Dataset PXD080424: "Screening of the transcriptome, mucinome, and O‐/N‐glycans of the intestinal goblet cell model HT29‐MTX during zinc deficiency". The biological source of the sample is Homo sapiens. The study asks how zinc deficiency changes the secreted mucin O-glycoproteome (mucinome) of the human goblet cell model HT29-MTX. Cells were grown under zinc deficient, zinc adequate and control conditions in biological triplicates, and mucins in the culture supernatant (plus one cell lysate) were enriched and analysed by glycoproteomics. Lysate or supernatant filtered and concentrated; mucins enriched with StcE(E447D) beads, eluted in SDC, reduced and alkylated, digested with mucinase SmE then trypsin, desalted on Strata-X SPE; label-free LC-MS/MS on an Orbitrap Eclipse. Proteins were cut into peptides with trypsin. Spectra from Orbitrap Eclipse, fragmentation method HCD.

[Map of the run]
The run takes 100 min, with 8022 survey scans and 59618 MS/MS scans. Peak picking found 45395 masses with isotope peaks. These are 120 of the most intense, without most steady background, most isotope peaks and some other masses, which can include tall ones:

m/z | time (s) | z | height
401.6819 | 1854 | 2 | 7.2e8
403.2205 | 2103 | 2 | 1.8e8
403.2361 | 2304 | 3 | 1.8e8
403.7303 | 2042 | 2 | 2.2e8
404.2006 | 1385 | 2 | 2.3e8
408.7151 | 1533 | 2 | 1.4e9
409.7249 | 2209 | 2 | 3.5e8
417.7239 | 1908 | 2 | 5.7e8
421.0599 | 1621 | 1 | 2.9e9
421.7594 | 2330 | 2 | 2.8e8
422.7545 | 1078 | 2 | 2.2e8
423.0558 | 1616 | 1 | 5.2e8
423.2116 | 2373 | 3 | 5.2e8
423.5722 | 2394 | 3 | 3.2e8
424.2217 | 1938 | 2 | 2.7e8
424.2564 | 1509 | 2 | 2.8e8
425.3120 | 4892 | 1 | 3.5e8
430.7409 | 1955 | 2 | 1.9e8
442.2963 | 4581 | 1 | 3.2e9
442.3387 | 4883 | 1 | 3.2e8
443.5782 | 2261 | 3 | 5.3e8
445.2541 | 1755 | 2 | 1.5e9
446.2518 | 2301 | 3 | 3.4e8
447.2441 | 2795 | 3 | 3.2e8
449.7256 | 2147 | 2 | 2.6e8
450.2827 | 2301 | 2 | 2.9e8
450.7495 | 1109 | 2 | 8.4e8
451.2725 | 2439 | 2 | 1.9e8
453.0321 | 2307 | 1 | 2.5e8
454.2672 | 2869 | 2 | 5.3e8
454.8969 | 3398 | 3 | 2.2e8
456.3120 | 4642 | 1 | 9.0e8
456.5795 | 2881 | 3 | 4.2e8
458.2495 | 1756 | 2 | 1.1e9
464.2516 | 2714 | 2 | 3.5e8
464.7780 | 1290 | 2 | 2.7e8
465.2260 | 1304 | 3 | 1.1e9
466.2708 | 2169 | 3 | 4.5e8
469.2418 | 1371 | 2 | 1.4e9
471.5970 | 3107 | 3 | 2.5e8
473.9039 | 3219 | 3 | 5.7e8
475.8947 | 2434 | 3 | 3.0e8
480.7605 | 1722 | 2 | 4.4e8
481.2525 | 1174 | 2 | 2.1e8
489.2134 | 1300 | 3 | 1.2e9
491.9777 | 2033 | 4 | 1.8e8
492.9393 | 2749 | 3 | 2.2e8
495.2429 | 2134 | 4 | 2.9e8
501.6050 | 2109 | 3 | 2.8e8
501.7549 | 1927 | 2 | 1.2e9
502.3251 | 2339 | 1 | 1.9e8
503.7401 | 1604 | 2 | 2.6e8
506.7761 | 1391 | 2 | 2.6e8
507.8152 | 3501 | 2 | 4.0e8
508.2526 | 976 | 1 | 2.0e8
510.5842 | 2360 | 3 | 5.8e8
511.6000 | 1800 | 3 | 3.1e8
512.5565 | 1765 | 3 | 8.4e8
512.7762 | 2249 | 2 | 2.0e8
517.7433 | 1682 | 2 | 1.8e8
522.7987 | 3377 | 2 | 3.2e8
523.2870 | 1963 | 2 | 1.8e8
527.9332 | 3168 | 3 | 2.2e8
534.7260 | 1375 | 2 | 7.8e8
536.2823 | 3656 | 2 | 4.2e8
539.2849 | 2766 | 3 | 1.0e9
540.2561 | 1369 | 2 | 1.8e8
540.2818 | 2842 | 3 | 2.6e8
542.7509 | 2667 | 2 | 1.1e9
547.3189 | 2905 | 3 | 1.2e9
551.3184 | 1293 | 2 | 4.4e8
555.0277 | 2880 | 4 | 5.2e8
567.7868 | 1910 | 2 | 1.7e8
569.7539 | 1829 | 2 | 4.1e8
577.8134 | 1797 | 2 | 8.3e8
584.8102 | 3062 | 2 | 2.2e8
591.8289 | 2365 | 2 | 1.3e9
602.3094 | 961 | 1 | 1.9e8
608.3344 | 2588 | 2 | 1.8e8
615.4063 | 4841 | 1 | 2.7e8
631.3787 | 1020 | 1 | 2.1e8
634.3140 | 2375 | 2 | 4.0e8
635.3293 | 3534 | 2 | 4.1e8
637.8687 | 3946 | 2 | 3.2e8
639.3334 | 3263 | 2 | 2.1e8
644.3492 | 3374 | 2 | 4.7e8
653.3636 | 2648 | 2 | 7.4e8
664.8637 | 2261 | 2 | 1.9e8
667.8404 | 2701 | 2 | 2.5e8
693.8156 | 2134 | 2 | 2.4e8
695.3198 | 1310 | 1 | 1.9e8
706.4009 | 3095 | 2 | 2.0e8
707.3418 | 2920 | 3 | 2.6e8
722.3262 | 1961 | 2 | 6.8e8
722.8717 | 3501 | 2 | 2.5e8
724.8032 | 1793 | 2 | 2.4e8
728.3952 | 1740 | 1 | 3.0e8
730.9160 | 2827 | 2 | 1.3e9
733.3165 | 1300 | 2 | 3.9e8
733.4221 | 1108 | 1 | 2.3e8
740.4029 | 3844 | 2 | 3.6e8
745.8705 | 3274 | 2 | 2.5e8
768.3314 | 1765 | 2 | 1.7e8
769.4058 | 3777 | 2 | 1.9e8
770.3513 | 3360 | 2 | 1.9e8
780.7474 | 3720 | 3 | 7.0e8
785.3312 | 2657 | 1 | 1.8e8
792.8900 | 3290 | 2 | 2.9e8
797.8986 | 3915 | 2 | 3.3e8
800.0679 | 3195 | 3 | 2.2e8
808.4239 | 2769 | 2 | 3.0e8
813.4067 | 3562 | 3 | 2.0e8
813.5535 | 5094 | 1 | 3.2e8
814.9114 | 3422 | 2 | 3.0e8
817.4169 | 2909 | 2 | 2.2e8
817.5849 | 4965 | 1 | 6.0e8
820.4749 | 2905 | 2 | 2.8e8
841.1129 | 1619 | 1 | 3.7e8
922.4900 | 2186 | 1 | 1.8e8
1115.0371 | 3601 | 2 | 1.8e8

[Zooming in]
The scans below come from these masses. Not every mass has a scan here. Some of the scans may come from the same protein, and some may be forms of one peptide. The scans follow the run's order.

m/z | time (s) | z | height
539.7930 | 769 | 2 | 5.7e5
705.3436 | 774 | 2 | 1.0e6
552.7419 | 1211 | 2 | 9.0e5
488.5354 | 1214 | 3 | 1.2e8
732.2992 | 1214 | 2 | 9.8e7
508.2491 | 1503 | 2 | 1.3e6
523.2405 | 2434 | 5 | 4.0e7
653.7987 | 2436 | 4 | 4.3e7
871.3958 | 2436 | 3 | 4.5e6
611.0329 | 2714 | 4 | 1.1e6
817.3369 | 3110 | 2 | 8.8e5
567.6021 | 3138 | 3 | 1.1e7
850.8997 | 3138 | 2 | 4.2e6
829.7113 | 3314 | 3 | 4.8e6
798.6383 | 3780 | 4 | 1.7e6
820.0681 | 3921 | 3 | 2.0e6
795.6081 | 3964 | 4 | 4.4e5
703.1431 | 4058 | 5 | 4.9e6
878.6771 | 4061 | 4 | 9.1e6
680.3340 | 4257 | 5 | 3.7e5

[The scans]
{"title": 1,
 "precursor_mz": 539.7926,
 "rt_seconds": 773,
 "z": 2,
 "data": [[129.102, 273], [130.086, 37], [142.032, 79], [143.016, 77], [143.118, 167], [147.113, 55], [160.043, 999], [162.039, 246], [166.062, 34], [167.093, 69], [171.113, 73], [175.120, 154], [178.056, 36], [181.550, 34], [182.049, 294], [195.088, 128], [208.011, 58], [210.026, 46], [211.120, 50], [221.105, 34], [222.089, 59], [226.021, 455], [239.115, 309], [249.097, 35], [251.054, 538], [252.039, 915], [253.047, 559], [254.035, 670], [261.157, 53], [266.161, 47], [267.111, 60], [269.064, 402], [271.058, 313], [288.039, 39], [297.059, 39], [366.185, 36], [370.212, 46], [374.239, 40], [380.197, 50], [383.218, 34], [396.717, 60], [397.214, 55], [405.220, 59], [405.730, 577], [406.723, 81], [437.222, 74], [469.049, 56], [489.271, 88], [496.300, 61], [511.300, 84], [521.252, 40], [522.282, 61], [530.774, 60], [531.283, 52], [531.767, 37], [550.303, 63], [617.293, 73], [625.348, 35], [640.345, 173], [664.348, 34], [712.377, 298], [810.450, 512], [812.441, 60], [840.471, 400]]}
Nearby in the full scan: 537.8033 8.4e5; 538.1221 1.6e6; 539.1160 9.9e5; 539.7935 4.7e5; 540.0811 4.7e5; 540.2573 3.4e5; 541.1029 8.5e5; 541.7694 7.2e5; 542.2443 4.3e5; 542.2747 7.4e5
Peak annotations: 175.120 [y(1) +R], 383.218 [y(3) +AH], 496.300 [y(4) +I], 625.348 [y(5) +E], 712.377 [y(6) +S], 840.471 [y(7) +K], 489.271 [y(8)^2+ +H], 239.115 [b(2) +TH], 221.105 [b(2)-H2O], 437.222 [b(4)-NH3], 211.120 [a(2)], 531.283 [p-NH3^2+]
Possible identities:
1. THKSEIAHR (secure, 99%)

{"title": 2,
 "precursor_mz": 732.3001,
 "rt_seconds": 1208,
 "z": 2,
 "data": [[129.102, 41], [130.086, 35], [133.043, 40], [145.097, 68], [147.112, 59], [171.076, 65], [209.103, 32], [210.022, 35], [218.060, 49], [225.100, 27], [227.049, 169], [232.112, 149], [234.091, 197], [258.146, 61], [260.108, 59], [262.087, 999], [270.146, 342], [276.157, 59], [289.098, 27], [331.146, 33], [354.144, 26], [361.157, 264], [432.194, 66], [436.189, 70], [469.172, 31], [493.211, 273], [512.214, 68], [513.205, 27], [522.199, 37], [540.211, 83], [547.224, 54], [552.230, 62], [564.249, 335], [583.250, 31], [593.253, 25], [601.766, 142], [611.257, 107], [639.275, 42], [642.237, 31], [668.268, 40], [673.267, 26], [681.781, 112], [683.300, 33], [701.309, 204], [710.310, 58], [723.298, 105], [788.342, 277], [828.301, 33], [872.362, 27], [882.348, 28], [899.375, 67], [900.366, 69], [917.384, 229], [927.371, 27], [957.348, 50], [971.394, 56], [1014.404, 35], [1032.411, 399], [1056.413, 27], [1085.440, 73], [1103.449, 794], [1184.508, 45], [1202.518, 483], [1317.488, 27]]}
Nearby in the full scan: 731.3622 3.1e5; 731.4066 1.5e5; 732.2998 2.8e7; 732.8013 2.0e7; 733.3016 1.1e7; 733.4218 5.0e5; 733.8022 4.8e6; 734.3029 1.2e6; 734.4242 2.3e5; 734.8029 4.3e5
Peak annotations: 147.112 [y(1) +K], 276.157 [y(2) +E], 436.189 [y(3) +C[Carbamidomethyl]], 493.211 [y(4) +G], 564.249 [y(5) +A], 701.309 [y(6) +H], 788.342 [y(7) +S], 917.384 [y(8) +E], 1032.411 [y(9) +D], 1103.449 [y(10) +A], 552.230 [y(10)^2+], 1202.518 [y(11) +V], 601.766 [y(11)^2+], 681.781 [y(12)^2+ +C[Carbamidomethyl]], 262.087 [b(2) +TC[Carbamidomethyl]], 361.157 [b(3) +V], 432.194 [b(4) +A], 547.224 [b(5) +D], 900.366 [b(8) +ESH], 971.394 [b(9) +A], 1317.488 [b(12) +GC[Carbamidomethyl]E], 129.102 [y(1)-H2O], 130.086 [y(1)-NH3], 258.146 [y(2)-H2O], 683.300 [y(6)-H2O], 899.375 [y(8)-H2O], 1014.404 [y(9)-H2O], 1085.440 [y(10)-H2O], 1184.508 [y(11)-H2O], 593.253 [y(11)-NH3^2+], 673.267 [y(12)-NH3^2+], 882.348 [b(8)-H2O], 234.091 [a(2)], 872.362 [a(8)], 723.298 [p-H2O^2+], 209.103 [int(HA)], 218.060 [int(GC[Carbamidomethyl])], 225.100 [int(SH)], 232.112 [int(C[Carbamidomethyl]V-CO)], 260.108 [int(C[Carbamidomethyl]V)], 289.098 [int(AGC[Carbamidomethyl])], 331.146 [int(C[Carbamidomethyl]VA)], 354.144 [int(ESH)], 469.172 [int(DESH)], 133.043 [C(cam) immonium]
Possible identities:
1. TC[Carbamidomethyl]VADESHAGC[Carbamidomethyl]EK (secure, 99%)

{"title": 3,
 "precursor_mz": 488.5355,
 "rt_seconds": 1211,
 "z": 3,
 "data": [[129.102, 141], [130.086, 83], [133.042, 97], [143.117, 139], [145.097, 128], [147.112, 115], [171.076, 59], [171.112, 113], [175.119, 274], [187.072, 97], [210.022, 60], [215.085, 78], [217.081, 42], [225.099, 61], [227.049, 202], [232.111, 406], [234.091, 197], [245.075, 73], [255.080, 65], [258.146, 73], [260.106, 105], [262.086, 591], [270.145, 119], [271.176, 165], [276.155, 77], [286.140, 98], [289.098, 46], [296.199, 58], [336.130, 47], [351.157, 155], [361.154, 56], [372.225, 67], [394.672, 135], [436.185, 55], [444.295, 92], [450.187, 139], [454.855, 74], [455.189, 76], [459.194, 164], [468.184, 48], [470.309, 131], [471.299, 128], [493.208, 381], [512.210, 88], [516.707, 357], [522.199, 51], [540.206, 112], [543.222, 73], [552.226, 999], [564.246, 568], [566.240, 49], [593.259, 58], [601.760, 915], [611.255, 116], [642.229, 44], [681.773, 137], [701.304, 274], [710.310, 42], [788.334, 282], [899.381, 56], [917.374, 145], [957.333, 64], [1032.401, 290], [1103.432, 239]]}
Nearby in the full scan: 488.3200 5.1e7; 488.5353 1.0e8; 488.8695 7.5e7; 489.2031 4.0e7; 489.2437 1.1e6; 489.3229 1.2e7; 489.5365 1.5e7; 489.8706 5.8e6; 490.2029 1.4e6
Same neutral mass as scan 2, at another charge and at about the same time. Shared peaks include that scan's y(6), y(7), y(8), y(9), y(10), y(10)^2+, y(11)^2+ and y(12)^2+.
Peak annotations: 147.112 [y(1) +K], 276.155 [y(2) +E], 436.185 [y(3) +C[Carbamidomethyl]], 493.208 [y(4) +G], 564.246 [y(5) +A], 701.304 [y(6) +H], 351.157 [y(6)^2+], 788.334 [y(7) +S], 394.672 [y(7)^2+], 917.374 [y(8) +E], 459.194 [y(8)^2+], 1032.401 [y(9) +D], 516.707 [y(9)^2+], 1103.432 [y(10) +A], 552.226 [y(10)^2+], 601.760 [y(11)^2+ +V], 681.773 [y(12)^2+ +C[Carbamidomethyl]], 454.855 [y(12)^3+], 262.086 [b(2) +TC[Carbamidomethyl]], 361.154 [b(3) +V], 129.102 [y(1)-H2O], 130.086 [y(1)-NH3], 258.146 [y(2)-H2O], 450.187 [y(8)-H2O^2+], 543.222 [y(10)-H2O^2+], 234.091 [a(2)], 143.117 [int(VA-CO)], 171.112 [int(VA)], 187.072 [int(AD)], 217.081 [int(ES)], 225.099 [int(SH)], 232.111 [int(C[Carbamidomethyl]V-CO)], 245.075 [int(DE)], 260.106 [int(C[Carbamidomethyl]V)], 286.140 [int(VAD)], 289.098 [int(AGC[Carbamidomethyl])], 133.042 [C(cam) immonium], 455.189 [y(12)^3+ isotope]
Possible identities:
1. TC[Carbamidomethyl]VADESHAGC[Carbamidomethyl]EK (secure, 99%)

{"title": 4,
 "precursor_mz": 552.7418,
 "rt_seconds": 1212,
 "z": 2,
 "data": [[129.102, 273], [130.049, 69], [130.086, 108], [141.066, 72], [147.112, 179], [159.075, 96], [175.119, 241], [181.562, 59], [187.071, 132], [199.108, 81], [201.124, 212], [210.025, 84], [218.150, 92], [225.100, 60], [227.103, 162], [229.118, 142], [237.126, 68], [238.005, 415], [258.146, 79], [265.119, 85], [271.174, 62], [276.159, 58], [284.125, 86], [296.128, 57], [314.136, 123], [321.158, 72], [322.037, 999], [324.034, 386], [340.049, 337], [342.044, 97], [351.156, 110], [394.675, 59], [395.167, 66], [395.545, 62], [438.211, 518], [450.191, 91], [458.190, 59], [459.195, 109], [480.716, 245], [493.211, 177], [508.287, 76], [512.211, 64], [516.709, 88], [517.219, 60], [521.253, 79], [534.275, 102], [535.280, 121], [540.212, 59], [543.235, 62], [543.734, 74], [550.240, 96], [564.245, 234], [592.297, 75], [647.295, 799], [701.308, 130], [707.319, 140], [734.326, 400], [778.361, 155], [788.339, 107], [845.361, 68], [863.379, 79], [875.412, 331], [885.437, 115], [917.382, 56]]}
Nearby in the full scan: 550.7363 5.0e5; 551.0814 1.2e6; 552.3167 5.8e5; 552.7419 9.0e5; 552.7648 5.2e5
Peak annotations: 175.119 [y(1) +R], 493.211 [y(4) +SAC[Carbamidomethyl]], 550.240 [y(5) +G], 647.295 [y(6) +P], 734.326 [y(7) +S], 863.379 [y(8) +E], 480.716 [y(9)^2+ +P], 458.190 [b(5)], 845.361 [y(8)-H2O], 543.734 [p-H2O^2+], 284.125 [int(GPE)], 314.136 [int(PES)]
Possible identities:
1. SGPESPGSAC[Carbamidomethyl]R (secure, 99%)
Probable co-eluting peptide: VEPADASGTEK [z=2] - 147.112 [y(1)], 229.118 [b(2)], 592.297 [y(6)], 707.319 [y(7)], 778.361 [y(8)], 875.412 [y(9)]

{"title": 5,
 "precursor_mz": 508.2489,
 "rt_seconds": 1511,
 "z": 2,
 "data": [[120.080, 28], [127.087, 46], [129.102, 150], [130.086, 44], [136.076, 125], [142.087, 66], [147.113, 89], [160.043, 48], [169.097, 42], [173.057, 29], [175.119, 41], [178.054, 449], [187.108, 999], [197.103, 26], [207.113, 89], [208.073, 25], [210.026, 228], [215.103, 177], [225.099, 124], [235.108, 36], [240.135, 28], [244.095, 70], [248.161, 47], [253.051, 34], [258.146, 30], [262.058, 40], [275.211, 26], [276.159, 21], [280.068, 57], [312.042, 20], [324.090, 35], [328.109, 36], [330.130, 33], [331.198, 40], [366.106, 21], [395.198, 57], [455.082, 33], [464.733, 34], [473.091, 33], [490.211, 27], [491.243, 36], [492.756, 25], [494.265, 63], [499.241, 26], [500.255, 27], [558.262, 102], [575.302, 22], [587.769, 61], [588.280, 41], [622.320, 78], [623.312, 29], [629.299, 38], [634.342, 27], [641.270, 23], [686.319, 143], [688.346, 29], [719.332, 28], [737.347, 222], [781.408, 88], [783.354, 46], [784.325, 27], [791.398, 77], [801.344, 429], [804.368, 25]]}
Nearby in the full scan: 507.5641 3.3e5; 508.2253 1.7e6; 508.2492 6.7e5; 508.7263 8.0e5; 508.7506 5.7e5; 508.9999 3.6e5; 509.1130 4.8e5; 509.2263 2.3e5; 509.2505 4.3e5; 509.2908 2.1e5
Peak annotations: 147.113 [y(1) +K], 276.159 [y(2) +E], 575.302 [y(5) +AEV], 791.398 [y(7) +CI], 464.733 [y(8)^2+ +H], 225.099 [b(2) +SH], 328.109 [b(3) +C], 641.270 [b(6) +IAE], 129.102 [y(1)-H2O], 130.086 [y(1)-NH3], 258.146 [y(2)-H2O], 197.103 [a(2)], 499.241 [p-H2O^2+]
Possible identities:
1. SHCIAEVEK (probable, 90%)

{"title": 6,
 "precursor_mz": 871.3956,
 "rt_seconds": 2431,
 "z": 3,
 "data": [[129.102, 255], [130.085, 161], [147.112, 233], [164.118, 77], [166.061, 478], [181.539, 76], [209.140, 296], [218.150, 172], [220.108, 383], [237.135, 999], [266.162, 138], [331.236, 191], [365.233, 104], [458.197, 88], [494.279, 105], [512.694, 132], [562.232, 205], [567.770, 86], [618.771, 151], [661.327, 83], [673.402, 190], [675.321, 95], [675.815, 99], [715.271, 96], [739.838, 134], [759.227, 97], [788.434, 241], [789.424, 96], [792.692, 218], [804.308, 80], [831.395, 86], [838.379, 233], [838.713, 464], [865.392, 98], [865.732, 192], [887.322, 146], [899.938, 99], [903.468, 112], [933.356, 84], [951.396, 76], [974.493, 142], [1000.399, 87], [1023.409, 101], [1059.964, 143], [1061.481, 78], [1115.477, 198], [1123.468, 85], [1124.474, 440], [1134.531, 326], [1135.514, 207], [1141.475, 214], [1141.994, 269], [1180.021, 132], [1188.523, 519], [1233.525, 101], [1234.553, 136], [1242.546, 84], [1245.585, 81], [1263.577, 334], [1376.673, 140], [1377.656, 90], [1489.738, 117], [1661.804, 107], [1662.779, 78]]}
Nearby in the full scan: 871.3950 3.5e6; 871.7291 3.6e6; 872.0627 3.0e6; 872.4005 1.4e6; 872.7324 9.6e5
Peak annotations: 147.112 [y(1) +K], 218.150 [y(2) +A], 331.236 [y(3) +L], 673.402 [y(6) +RAD], 788.434 [y(7) +D], 903.468 [y(8) +D], 974.493 [y(9) +A], 1134.531 [y(10) +C[Carbamidomethyl]], 567.770 [y(10)^2+], 1263.577 [y(11) +E], 1376.673 [y(12) +L], 1489.738 [y(13) +L], 1661.804 [y(15) +GD], 831.395 [y(15)^2+], 899.938 [y(16)^2+ +H], 1059.964 [y(18)^2+ +C[Carbamidomethyl]C[Carbamidomethyl]], 1124.474 [y(19)^2+ +E], 1188.523 [y(20)^2+ +K], 792.692 [y(20)^3+], 838.379 [y(21)^3+ +H], 237.135 [b(2) +VH], 365.233 [b(3) +K], 494.279 [b(4) +E], 951.396 [b(7) +C[Carbamidomethyl]C[Carbamidomethyl]H], 1123.468 [b(9) +GD], 562.232 [b(9)^2+], 618.771 [b(10)^2+ +L], 675.321 [b(11)^2+ +L], 739.838 [b(12)^2+ +E], 1141.475 [b(19)^2+], 1233.525 [b(21)^2+ +LA], 129.102 [y(1)-H2O], 130.085 [y(1)-NH3], 1245.585 [y(11)-H2O], 1115.477 [y(19)-H2O^2+], 1180.021 [y(20)-NH3^2+], 209.140 [a(2)], 865.392 [p-H2O^3+], 865.732 [p-NH3^3+], 266.162 [int(HK)], 838.713 [y(21)^3+ isotope]
Possible identities:
1. VHKEC[Carbamidomethyl]C[Carbamidomethyl]HGDLLEC[Carbamidomethyl]ADDRADLAK (secure, 99%)

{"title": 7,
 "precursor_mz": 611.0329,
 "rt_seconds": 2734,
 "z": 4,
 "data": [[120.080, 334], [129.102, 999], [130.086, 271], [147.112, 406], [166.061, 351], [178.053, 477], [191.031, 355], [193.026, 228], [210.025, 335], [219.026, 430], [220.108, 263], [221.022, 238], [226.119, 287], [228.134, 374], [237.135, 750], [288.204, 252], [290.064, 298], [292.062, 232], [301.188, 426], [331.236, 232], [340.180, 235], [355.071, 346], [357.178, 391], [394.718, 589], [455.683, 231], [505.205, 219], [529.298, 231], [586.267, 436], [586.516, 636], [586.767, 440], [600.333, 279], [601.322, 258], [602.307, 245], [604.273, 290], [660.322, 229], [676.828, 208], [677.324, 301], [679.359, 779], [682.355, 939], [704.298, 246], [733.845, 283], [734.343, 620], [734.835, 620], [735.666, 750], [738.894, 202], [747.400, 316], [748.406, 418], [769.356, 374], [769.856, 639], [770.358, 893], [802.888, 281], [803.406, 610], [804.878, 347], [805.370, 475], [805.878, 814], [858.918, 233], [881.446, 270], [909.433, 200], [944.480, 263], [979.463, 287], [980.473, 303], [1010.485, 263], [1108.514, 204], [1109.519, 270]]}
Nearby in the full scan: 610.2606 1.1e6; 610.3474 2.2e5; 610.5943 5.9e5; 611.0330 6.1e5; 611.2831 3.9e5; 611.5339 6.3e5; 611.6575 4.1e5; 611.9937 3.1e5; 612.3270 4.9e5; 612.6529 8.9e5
Relative to scan 6, this peptide measures about 171.06 Da lighter. Shared peaks include scan 6's b(2), y(1) and y(3). Moved by the same mass, divided by the ion's charge: scan 6's y(20)^3+ to 735.666.
Peak annotations: 147.112 [y(1) +K], 331.236 [y(3) +LA], 394.718 [y(7)^2+], 660.322 [y(12)^2+], 802.888 [y(15)^2+ +GDL], 735.666 [y(20)^3+], 586.267 [y(21)^4+ +H], 237.135 [b(2) +VH], 505.205 [b(9)^2+], 704.298 [b(19)^3+], 129.102 [y(1)-H2O], 130.086 [y(1)-NH3], 586.516 [y(21)^4+ isotope], 586.767 [y(21)^4+ 2nd isotope]
Possible identities:
1. VHKECCHGDLLECADDRADLAK (probable, 90%)

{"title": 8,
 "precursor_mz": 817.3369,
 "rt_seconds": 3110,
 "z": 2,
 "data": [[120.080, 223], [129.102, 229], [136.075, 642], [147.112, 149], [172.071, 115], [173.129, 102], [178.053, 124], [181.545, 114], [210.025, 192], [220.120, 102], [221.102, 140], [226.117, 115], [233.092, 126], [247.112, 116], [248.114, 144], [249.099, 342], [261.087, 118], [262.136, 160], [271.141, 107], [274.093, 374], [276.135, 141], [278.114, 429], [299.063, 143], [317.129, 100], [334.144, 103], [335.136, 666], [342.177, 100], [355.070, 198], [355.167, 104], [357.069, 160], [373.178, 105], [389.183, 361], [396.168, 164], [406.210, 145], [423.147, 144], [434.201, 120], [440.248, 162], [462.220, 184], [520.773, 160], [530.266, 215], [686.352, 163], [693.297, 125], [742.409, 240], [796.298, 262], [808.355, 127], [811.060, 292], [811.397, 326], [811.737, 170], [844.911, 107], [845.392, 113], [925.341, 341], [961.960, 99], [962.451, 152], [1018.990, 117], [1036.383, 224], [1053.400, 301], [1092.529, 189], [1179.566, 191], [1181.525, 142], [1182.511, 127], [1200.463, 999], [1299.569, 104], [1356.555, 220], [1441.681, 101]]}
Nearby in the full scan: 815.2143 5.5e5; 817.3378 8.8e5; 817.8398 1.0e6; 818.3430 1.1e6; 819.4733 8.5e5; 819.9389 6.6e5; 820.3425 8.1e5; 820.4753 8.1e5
Peak annotations: 147.112 [y(1) +K], 262.136 [y(2) +D], 462.220 [y(4) +AE], 693.297 [y(6) +CQ], 796.298 [y(7) +C], 925.341 [y(8) +E], 1053.400 [y(9) +Q], 1200.463 [y(10) +F], 1356.555 [y(12) +GV], 278.114 [b(2) +YN], 335.136 [b(3) +G], 434.201 [b(4) +V], 129.102 [y(1)-H2O], 373.178 [y(3)-H2O], 1036.383 [y(9)-NH3], 261.087 [b(2)-NH3], 317.129 [b(3)-H2O], 406.210 [a(4)], 172.071 [int(NG)], 271.141 [int(NGV)], 276.135 [int(FQ)], 120.080 [F immonium], 136.075 [Y immonium]
Possible identities:
1. YNGVFQECCQAEDK (secure, 99%)

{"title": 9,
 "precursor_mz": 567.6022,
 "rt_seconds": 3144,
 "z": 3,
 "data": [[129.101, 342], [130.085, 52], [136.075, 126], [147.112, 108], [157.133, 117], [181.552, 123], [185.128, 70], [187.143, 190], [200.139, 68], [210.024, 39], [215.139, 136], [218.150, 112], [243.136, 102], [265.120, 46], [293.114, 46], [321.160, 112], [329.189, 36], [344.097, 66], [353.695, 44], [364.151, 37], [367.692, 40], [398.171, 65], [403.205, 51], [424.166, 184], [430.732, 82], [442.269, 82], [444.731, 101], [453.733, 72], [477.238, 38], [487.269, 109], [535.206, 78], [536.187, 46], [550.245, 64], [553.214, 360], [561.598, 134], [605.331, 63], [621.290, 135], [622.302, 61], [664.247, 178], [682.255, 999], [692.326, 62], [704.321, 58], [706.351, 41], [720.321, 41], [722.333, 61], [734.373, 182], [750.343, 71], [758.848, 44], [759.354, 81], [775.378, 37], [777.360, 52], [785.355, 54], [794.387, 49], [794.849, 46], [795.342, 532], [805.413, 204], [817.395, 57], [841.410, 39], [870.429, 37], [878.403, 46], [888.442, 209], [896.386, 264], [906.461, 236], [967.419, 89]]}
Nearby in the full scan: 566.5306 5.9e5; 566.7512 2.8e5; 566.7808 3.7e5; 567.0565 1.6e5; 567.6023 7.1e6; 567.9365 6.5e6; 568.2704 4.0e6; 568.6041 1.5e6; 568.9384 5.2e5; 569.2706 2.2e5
Peak annotations: 147.112 [y(1) +K], 218.150 [y(2) +A], 321.160 [y(3) +C], 424.166 [y(4) +C], 553.214 [y(5) +E], 682.255 [y(6) +E], 795.342 [y(7) +L], 398.171 [y(7)^2+], 896.386 [y(8) +T], 967.419 [y(9) +A], 758.848 [y(13)^2+], 185.128 [b(2) +LA], 442.269 [b(4) +KE], 605.331 [b(5) +Y], 734.373 [b(6) +E], 367.692 [b(6)^2+], 805.413 [b(7) +A], 403.205 [b(7)^2+], 906.461 [b(8) +T], 453.733 [b(8)^2+], 129.101 [y(1)-H2O], 130.085 [y(1)-NH3], 200.139 [y(2)-H2O], 535.206 [y(5)-H2O], 536.187 [y(5)-NH3], 664.247 [y(6)-H2O], 785.355 [y(14)-H2O^2+], 888.442 [b(8)-H2O], 444.731 [b(8)-H2O^2+], 157.133 [a(2)], 561.598 [p-H2O^3+], 187.143 [int(TL-CO)], 215.139 [int(TL)], 243.136 [int(LE)], 265.120 [int(EY-CO)], 293.114 [int(EY)], 364.151 [int(YEA)], 136.075 [Y immonium], 759.354 [y(13)^2+ isotope]
Possible identities:
1. LAKEYEATLEECCAK (secure, 99%)

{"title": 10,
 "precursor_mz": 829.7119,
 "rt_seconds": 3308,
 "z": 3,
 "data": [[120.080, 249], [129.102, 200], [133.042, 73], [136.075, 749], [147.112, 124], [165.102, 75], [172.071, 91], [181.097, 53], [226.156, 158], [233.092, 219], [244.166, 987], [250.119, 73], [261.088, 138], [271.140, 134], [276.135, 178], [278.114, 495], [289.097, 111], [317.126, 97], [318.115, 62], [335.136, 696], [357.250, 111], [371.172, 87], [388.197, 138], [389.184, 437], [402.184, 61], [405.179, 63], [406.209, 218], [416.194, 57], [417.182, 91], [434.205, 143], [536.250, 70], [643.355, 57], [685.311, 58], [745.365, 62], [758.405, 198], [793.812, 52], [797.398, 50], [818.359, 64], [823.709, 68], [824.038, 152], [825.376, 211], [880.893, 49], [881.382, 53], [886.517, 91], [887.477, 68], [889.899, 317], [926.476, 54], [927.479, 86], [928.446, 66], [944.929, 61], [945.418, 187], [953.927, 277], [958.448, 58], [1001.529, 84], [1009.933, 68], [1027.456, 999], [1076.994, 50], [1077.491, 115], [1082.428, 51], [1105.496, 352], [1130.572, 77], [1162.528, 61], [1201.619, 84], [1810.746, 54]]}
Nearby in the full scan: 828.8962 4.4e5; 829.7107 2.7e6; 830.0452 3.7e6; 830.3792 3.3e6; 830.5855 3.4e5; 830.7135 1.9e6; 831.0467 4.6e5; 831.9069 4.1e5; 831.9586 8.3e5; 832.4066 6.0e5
Against scan 8, this peptide measures about 853.45 Da heavier. The peaks in common include that scan's b(2), b(3), b(4) and y(1).
Peak annotations: 147.112 [y(1) +K], 244.166 [y(2) +P], 357.250 [y(3) +L], 886.517 [y(8)], 1001.529 [y(9) +D], 1130.572 [y(10) +E], 1201.619 [y(11) +A], 745.365 [y(13)^2+ +C[Carbamidomethyl]Q], 825.376 [y(14)^2+ +C[Carbamidomethyl]], 889.899 [y(15)^2+ +E], 953.927 [y(16)^2+ +Q], 1027.456 [y(17)^2+ +F], 1076.994 [y(18)^2+ +V], 1105.496 [y(19)^2+ +G], 1162.528 [y(20)^2+ +N], 278.114 [b(2) +YN], 335.136 [b(3) +G], 434.205 [b(4) +V], 129.102 [y(1)-H2O], 226.156 [y(2)-H2O], 880.893 [y(15)-H2O^2+], 881.382 [y(15)-NH3^2+], 944.929 [y(16)-H2O^2+], 945.418 [y(16)-NH3^2+], 261.088 [b(2)-NH3], 317.126 [b(3)-H2O], 318.115 [b(3)-NH3], 416.194 [b(4)-H2O], 417.182 [b(4)-NH3], 250.119 [a(2)], 406.209 [a(4)], 823.709 [p-H2O^3+], 824.038 [p-NH3^3+], 172.071 [int(NG)], 271.140 [int(NGV)], 276.135 [int(FQ)], 289.097 [int(C[Carbamidomethyl]Q)], 405.179 [int(FQE)], 120.080 [F immonium], 133.042 [C(cam) immonium], 136.075 [Y immonium], 1077.491 [y(18)^2+ isotope]
Possible identities:
1. YNGVFQEC[Carbamidomethyl]C[Carbamidomethyl]QAEDKGAC[Carbamidomethyl]LLPK (secure, 99%)

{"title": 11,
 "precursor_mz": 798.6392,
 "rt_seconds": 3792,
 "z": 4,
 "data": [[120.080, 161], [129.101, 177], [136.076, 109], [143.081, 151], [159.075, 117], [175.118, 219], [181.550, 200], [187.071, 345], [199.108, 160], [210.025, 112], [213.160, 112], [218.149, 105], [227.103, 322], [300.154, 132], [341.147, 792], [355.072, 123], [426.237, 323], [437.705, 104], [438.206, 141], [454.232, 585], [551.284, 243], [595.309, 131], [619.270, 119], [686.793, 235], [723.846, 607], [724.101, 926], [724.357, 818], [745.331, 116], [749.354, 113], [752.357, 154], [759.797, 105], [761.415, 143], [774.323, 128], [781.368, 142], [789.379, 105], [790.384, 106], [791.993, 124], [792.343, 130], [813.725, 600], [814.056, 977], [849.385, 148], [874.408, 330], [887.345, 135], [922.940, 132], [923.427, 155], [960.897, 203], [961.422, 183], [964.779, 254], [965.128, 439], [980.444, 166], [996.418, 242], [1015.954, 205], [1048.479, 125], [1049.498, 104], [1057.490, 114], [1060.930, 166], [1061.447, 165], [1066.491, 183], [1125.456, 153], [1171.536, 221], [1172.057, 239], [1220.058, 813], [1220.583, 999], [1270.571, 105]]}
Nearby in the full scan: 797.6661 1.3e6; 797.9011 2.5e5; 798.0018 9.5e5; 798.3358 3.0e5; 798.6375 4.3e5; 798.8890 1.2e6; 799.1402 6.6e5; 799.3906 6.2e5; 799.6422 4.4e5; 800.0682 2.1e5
Peak annotations: 218.149 [y(2) +AK], 752.357 [y(6)], 749.354 [y(12)^2+], 849.385 [y(14)^2+ +AE], 922.940 [y(15)^2+ +F], 980.444 [y(16)^2+ +D], 1015.954 [y(17)^2+ +A], 1066.491 [y(18)^2+ +T], 1171.536 [y(20)^2+ +PL], 781.368 [y(20)^3+], 1220.058 [y(21)^2+ +P], 813.725 [y(21)^3+], 964.779 [y(25)^3+], 723.846 [y(25)^4+], 187.071 [b(2) +DA], 300.154 [b(3) +I], 1220.583 [b(22)^2+], 814.056 [b(22)^3+], 129.101 [y(1)-H2O], 619.270 [y(10)-NH3^2+], 1057.490 [y(18)-H2O^2+], 159.075 [a(2)], 341.147 [int(PEN)], 454.232 [int(IPEN)], 551.284 [int(PENLP)], 595.309 [int(PPLTAD)], 120.080 [F immonium], 136.076 [Y immonium], 724.101 [y(25)^4+ isotope], 724.357 [y(25)^4+ 2nd isotope]
Possible identities:
1. DAIPENLPPLTADFAEDKDVC[Carbamidomethyl]KNYQEAK (probable, 90%)

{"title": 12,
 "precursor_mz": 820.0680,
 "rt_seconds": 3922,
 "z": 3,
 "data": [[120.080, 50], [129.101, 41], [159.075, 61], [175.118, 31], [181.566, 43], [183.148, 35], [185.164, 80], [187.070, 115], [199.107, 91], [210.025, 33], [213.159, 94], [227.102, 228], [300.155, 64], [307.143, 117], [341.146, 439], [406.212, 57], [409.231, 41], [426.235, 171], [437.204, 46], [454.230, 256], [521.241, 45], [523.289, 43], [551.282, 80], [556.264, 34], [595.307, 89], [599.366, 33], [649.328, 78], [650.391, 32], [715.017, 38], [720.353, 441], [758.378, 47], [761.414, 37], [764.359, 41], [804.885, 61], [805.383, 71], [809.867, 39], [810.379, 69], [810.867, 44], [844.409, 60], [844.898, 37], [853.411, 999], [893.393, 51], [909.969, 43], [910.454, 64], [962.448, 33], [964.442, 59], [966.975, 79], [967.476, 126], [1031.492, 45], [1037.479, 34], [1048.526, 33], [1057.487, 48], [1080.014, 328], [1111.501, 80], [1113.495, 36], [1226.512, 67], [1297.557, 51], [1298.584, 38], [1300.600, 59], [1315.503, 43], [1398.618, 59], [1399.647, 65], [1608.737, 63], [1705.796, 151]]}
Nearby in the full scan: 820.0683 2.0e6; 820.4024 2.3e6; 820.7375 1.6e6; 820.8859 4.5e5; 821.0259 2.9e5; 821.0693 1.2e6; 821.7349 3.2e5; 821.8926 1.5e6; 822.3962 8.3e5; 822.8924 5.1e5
Compared with scan 11, this peptide measures about 733.35 Da lighter. Shared peaks include scan 11's b(2) and b(3). Shifted by that mass, divided by the ion's charge: that scan's y(15)^2+ to 556.264 (y(9)^2+ here).
Peak annotations: 307.143 [y(2) +C[Carbamidomethyl]K], 406.212 [y(3) +V], 521.241 [y(4) +D], 649.328 [y(5) +K], 764.359 [y(6) +D], 893.393 [y(7) +E], 964.442 [y(8) +A], 1111.501 [y(9) +F], 556.264 [y(9)^2+], 1226.512 [y(10) +D], 1297.557 [y(11) +A], 1398.618 [y(12) +T], 1608.737 [y(14) +PL], 804.885 [y(14)^2+], 1705.796 [y(15) +P], 853.411 [y(15)^2+], 909.969 [y(16)^2+ +L], 966.975 [y(17)^2+ +N], 1031.492 [y(18)^2+ +E], 1080.014 [y(19)^2+ +P], 720.353 [y(19)^3+], 187.070 [b(2) +DA], 300.155 [b(3) +I], 129.101 [y(1)-H2O], 844.409 [y(15)-H2O^2+], 844.898 [y(15)-NH3^2+], 159.075 [a(2)], 199.107 [int(PE-CO)], 227.102 [int(PE)], 341.146 [int(PEN)], 454.230 [int(IPEN)], 551.282 [int(PENLP)], 595.307 [int(PPLTAD)], 120.080 [F immonium], 805.383 [y(14)^2+ isotope], 967.476 [y(17)^2+ isotope]
Possible identities:
1. DAIPENLPPLTADFAEDKDVC[Carbamidomethyl]K (secure, 99%)

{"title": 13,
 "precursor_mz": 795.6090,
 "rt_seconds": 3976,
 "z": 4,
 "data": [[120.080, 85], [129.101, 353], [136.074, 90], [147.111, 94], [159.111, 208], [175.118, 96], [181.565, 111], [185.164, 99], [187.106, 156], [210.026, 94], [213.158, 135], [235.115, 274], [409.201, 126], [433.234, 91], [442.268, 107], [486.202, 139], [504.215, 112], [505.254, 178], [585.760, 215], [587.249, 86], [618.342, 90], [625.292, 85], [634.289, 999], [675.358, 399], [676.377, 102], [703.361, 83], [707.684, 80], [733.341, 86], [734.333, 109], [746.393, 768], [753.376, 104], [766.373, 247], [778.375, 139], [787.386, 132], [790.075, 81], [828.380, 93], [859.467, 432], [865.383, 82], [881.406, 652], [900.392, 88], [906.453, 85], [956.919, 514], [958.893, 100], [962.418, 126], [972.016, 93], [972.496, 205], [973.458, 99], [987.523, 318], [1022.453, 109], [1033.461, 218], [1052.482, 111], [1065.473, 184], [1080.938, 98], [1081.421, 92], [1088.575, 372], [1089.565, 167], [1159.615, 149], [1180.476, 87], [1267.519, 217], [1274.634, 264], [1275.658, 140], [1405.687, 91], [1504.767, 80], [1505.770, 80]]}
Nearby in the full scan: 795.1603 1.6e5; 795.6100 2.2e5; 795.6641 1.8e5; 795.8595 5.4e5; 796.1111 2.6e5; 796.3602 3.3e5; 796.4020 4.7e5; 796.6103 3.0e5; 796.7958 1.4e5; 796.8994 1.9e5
Compared with scan 9, the neutral mass is about 1478.62 Da heavier. Recurring here: scan 9's b(4), b(8) and y(1).
Peak annotations: 147.111 [y(1) +K], 409.201 [y(3) +FD], 962.418 [y(8)], 1033.461 [y(9) +A], 585.760 [y(10)^2+ +H], 634.289 [y(11)^2+ +P], 900.392 [y(16)^2+], 1080.938 [y(19)^2+ +EEC], 442.268 [b(4)], 906.453 [b(8)], 956.919 [b(17)^2+], 129.101 [y(1)-H2O], 625.292 [y(11)-H2O^2+], 787.386 [b(7)-H2O], 1065.473 [b(19)-NH3^2+], 120.080 [F immonium], 136.074 [Y immonium]
Possible identities:
1. LAKEYEATLEECCAKDDPHACYSTVFDK (probable, 90%)

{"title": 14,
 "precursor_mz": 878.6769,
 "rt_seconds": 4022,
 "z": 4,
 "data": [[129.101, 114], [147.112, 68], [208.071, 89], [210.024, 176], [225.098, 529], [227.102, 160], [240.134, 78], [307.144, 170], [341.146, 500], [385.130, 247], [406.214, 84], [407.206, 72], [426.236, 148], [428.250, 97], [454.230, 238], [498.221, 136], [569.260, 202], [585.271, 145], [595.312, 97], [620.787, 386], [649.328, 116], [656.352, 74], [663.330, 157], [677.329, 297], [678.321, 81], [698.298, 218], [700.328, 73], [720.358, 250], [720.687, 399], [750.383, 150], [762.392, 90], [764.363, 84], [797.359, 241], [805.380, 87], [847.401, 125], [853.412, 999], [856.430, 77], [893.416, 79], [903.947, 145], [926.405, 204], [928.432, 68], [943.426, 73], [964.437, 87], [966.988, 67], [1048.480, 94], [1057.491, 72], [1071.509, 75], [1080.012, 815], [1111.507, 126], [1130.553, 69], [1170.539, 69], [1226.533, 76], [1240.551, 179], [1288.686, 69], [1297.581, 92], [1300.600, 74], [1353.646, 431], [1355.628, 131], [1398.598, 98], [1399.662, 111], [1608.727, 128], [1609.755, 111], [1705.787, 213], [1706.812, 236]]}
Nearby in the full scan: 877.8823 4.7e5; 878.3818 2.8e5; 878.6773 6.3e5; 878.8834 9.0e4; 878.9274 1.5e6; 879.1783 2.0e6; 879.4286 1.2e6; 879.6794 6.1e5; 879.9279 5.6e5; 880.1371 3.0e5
Relative to scan 12, this peptide measures about 1053.50 Da heavier. Shared peaks include that scan's y(11), y(12), y(14), y(15), y(15)^2+, y(17)^2+, y(19)^2+ and y(19)^3+. Moved by the same mass: that scan's b(2) to 1240.551 (b(11) here), b(3) to 1353.646 (b(12) here).
Peak annotations: 147.112 [y(1) +K], 307.144 [y(2) +C[Carbamidomethyl]], 406.214 [y(3) +V], 649.328 [y(5) +KD], 764.363 [y(6) +D], 893.416 [y(7) +E], 964.437 [y(8) +A], 1111.507 [y(9) +F], 1226.533 [y(10) +D], 1297.581 [y(11) +A], 1398.598 [y(12) +T], 1608.727 [y(14) +PL], 1705.787 [y(15) +P], 853.412 [y(15)^2+], 966.988 [y(17)^2+ +NL], 1080.012 [y(19)^2+ +PE], 720.358 [y(19)^3+], 225.098 [b(2) +SH], 385.130 [b(3) +C[Carbamidomethyl]], 498.221 [b(4) +I], 569.260 [b(5) +A], 698.298 [b(6) +E], 797.359 [b(7) +V], 926.405 [b(8) +E], 585.271 [b(10)^2+ +KD], 1240.551 [b(11) +A], 620.787 [b(11)^2+], 1353.646 [b(12) +I], 677.329 [b(12)^2+], 847.401 [b(15)^2+ +PEN], 903.947 [b(16)^2+ +L], 129.101 [y(1)-H2O], 1071.509 [y(19)-NH3^2+], 227.102 [int(PE)], 341.146 [int(PEN)], 428.250 [int(KDAI)], 454.230 [int(IPEN)], 595.312 [int(PPLTAD)], 720.687 [y(19)^3+ isotope]
Possible identities:
1. SHC[Carbamidomethyl]IAEVEKDAIPENLPPLTADFAEDKDVC[Carbamidomethyl]K (secure, 99%)

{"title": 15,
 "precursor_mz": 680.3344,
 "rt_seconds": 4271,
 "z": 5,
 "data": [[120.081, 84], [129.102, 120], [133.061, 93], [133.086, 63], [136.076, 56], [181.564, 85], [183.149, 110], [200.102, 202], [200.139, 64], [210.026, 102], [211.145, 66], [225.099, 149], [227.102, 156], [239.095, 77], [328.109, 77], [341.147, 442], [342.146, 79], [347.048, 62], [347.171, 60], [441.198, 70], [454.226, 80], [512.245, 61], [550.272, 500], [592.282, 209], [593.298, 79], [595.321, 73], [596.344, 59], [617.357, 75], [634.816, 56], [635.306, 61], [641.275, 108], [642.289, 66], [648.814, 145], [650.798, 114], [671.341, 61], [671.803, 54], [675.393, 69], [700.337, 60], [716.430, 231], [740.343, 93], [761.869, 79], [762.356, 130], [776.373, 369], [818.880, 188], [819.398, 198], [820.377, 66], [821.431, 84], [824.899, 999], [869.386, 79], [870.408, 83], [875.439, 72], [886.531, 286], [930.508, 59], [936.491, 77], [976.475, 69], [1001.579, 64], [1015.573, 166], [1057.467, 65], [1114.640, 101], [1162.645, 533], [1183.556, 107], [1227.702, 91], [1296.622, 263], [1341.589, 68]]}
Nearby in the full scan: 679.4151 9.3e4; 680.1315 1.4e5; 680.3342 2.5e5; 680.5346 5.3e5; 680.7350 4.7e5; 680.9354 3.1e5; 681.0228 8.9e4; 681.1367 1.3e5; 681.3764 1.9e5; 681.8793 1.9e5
Compared with scan 5, this peptide measures about 2382.15 Da heavier. Recurring here: scan 5's b(2), b(3) and b(6).
Peak annotations: 1341.589 [y(12)], 776.373 [y(14)^2+ +PL], 824.899 [y(15)^2+ +P], 550.272 [y(15)^3+], 225.099 [b(2) +SH], 328.109 [b(3) +C], 441.198 [b(4) +I], 641.275 [b(6) +AE], 740.343 [b(7) +V], 869.386 [b(8) +E], 1183.556 [b(11) +KDA], 592.282 [b(11)^2+], 1296.622 [b(12) +I], 648.814 [b(12)^2+], 761.869 [b(14)^2+ +PE], 818.880 [b(15)^2+ +N], 875.439 [b(16)^2+ +L], 129.102 [y(1)-H2O], 183.149 [int(IP-CO)], 211.145 [int(IP)], 227.102 [int(PE)], 341.147 [int(PEN)], 120.081 [F immonium]
Possible identities:
1. SHCIAEVEKDAIPENLPPLTADFAEDKDVCK (probable, 90%)

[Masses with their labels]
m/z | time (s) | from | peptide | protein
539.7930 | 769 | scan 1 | THKSEIAHR | ALB of Bos taurus, a contaminant
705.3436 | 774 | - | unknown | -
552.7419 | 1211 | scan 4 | SGPESPGSAC[Carbamidomethyl]R | F5
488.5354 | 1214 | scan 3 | TC[Carbamidomethyl]VADESHAGC[Carbamidomethyl]EK | ALB of Bos taurus, a contaminant
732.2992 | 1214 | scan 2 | TC[Carbamidomethyl]VADESHAGC[Carbamidomethyl]EK | ALB of Bos taurus, a contaminant
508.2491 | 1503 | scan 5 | SHCIAEVEK | ALB of Bos taurus, a contaminant
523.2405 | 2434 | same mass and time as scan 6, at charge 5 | VHKEC[Carbamidomethyl]C[Carbamidomethyl]HGDLLEC[Carbamidomethyl]ADDRADLAK | ALB of Bos taurus, a contaminant
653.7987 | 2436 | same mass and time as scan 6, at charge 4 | VHKEC[Carbamidomethyl]C[Carbamidomethyl]HGDLLEC[Carbamidomethyl]ADDRADLAK | ALB of Bos taurus, a contaminant
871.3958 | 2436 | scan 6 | VHKEC[Carbamidomethyl]C[Carbamidomethyl]HGDLLEC[Carbamidomethyl]ADDRADLAK | ALB of Bos taurus, a contaminant
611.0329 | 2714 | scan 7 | VHKECCHGDLLECADDRADLAK | ALB of Bos taurus, a contaminant
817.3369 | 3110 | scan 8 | YNGVFQECCQAEDK | ALB of Bos taurus, a contaminant
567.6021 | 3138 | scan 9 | LAKEYEATLEECCAK | ALB of Bos taurus, a contaminant
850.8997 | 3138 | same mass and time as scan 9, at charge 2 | LAKEYEATLEECCAK | ALB of Bos taurus, a contaminant
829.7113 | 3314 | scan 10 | YNGVFQEC[Carbamidomethyl]C[Carbamidomethyl]QAEDKGAC[Carbamidomethyl]LLPK | ALB of Bos taurus, a contaminant
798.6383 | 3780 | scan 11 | DAIPENLPPLTADFAEDKDVC[Carbamidomethyl]KNYQEAK | ALB of Bos taurus, a contaminant
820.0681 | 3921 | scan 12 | DAIPENLPPLTADFAEDKDVC[Carbamidomethyl]K | ALB of Bos taurus, a contaminant
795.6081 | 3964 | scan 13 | LAKEYEATLEECCAKDDPHACYSTVFDK | ALB of Bos taurus, a contaminant
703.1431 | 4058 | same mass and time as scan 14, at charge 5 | SHC[Carbamidomethyl]IAEVEKDAIPENLPPLTADFAEDKDVC[Carbamidomethyl]K | ALB of Bos taurus, a contaminant
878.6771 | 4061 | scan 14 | SHC[Carbamidomethyl]IAEVEKDAIPENLPPLTADFAEDKDVC[Carbamidomethyl]K | ALB of Bos taurus, a contaminant
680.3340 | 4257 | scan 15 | SHCIAEVEKDAIPENLPPLTADFAEDKDVCK | ALB of Bos taurus, a contaminant

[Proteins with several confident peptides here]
- Scans 1, 2, 3, 5, 6, 7, 8, 9, 10, 11, 12, 13, 14 and 15: 11 peptides of Albumin (ALB, P02769, Bos taurus), a common contaminant. These scans cover residues 26-34, 76-88, 184-204, 264-285, 310-346 and 372-399 of its 607 residues.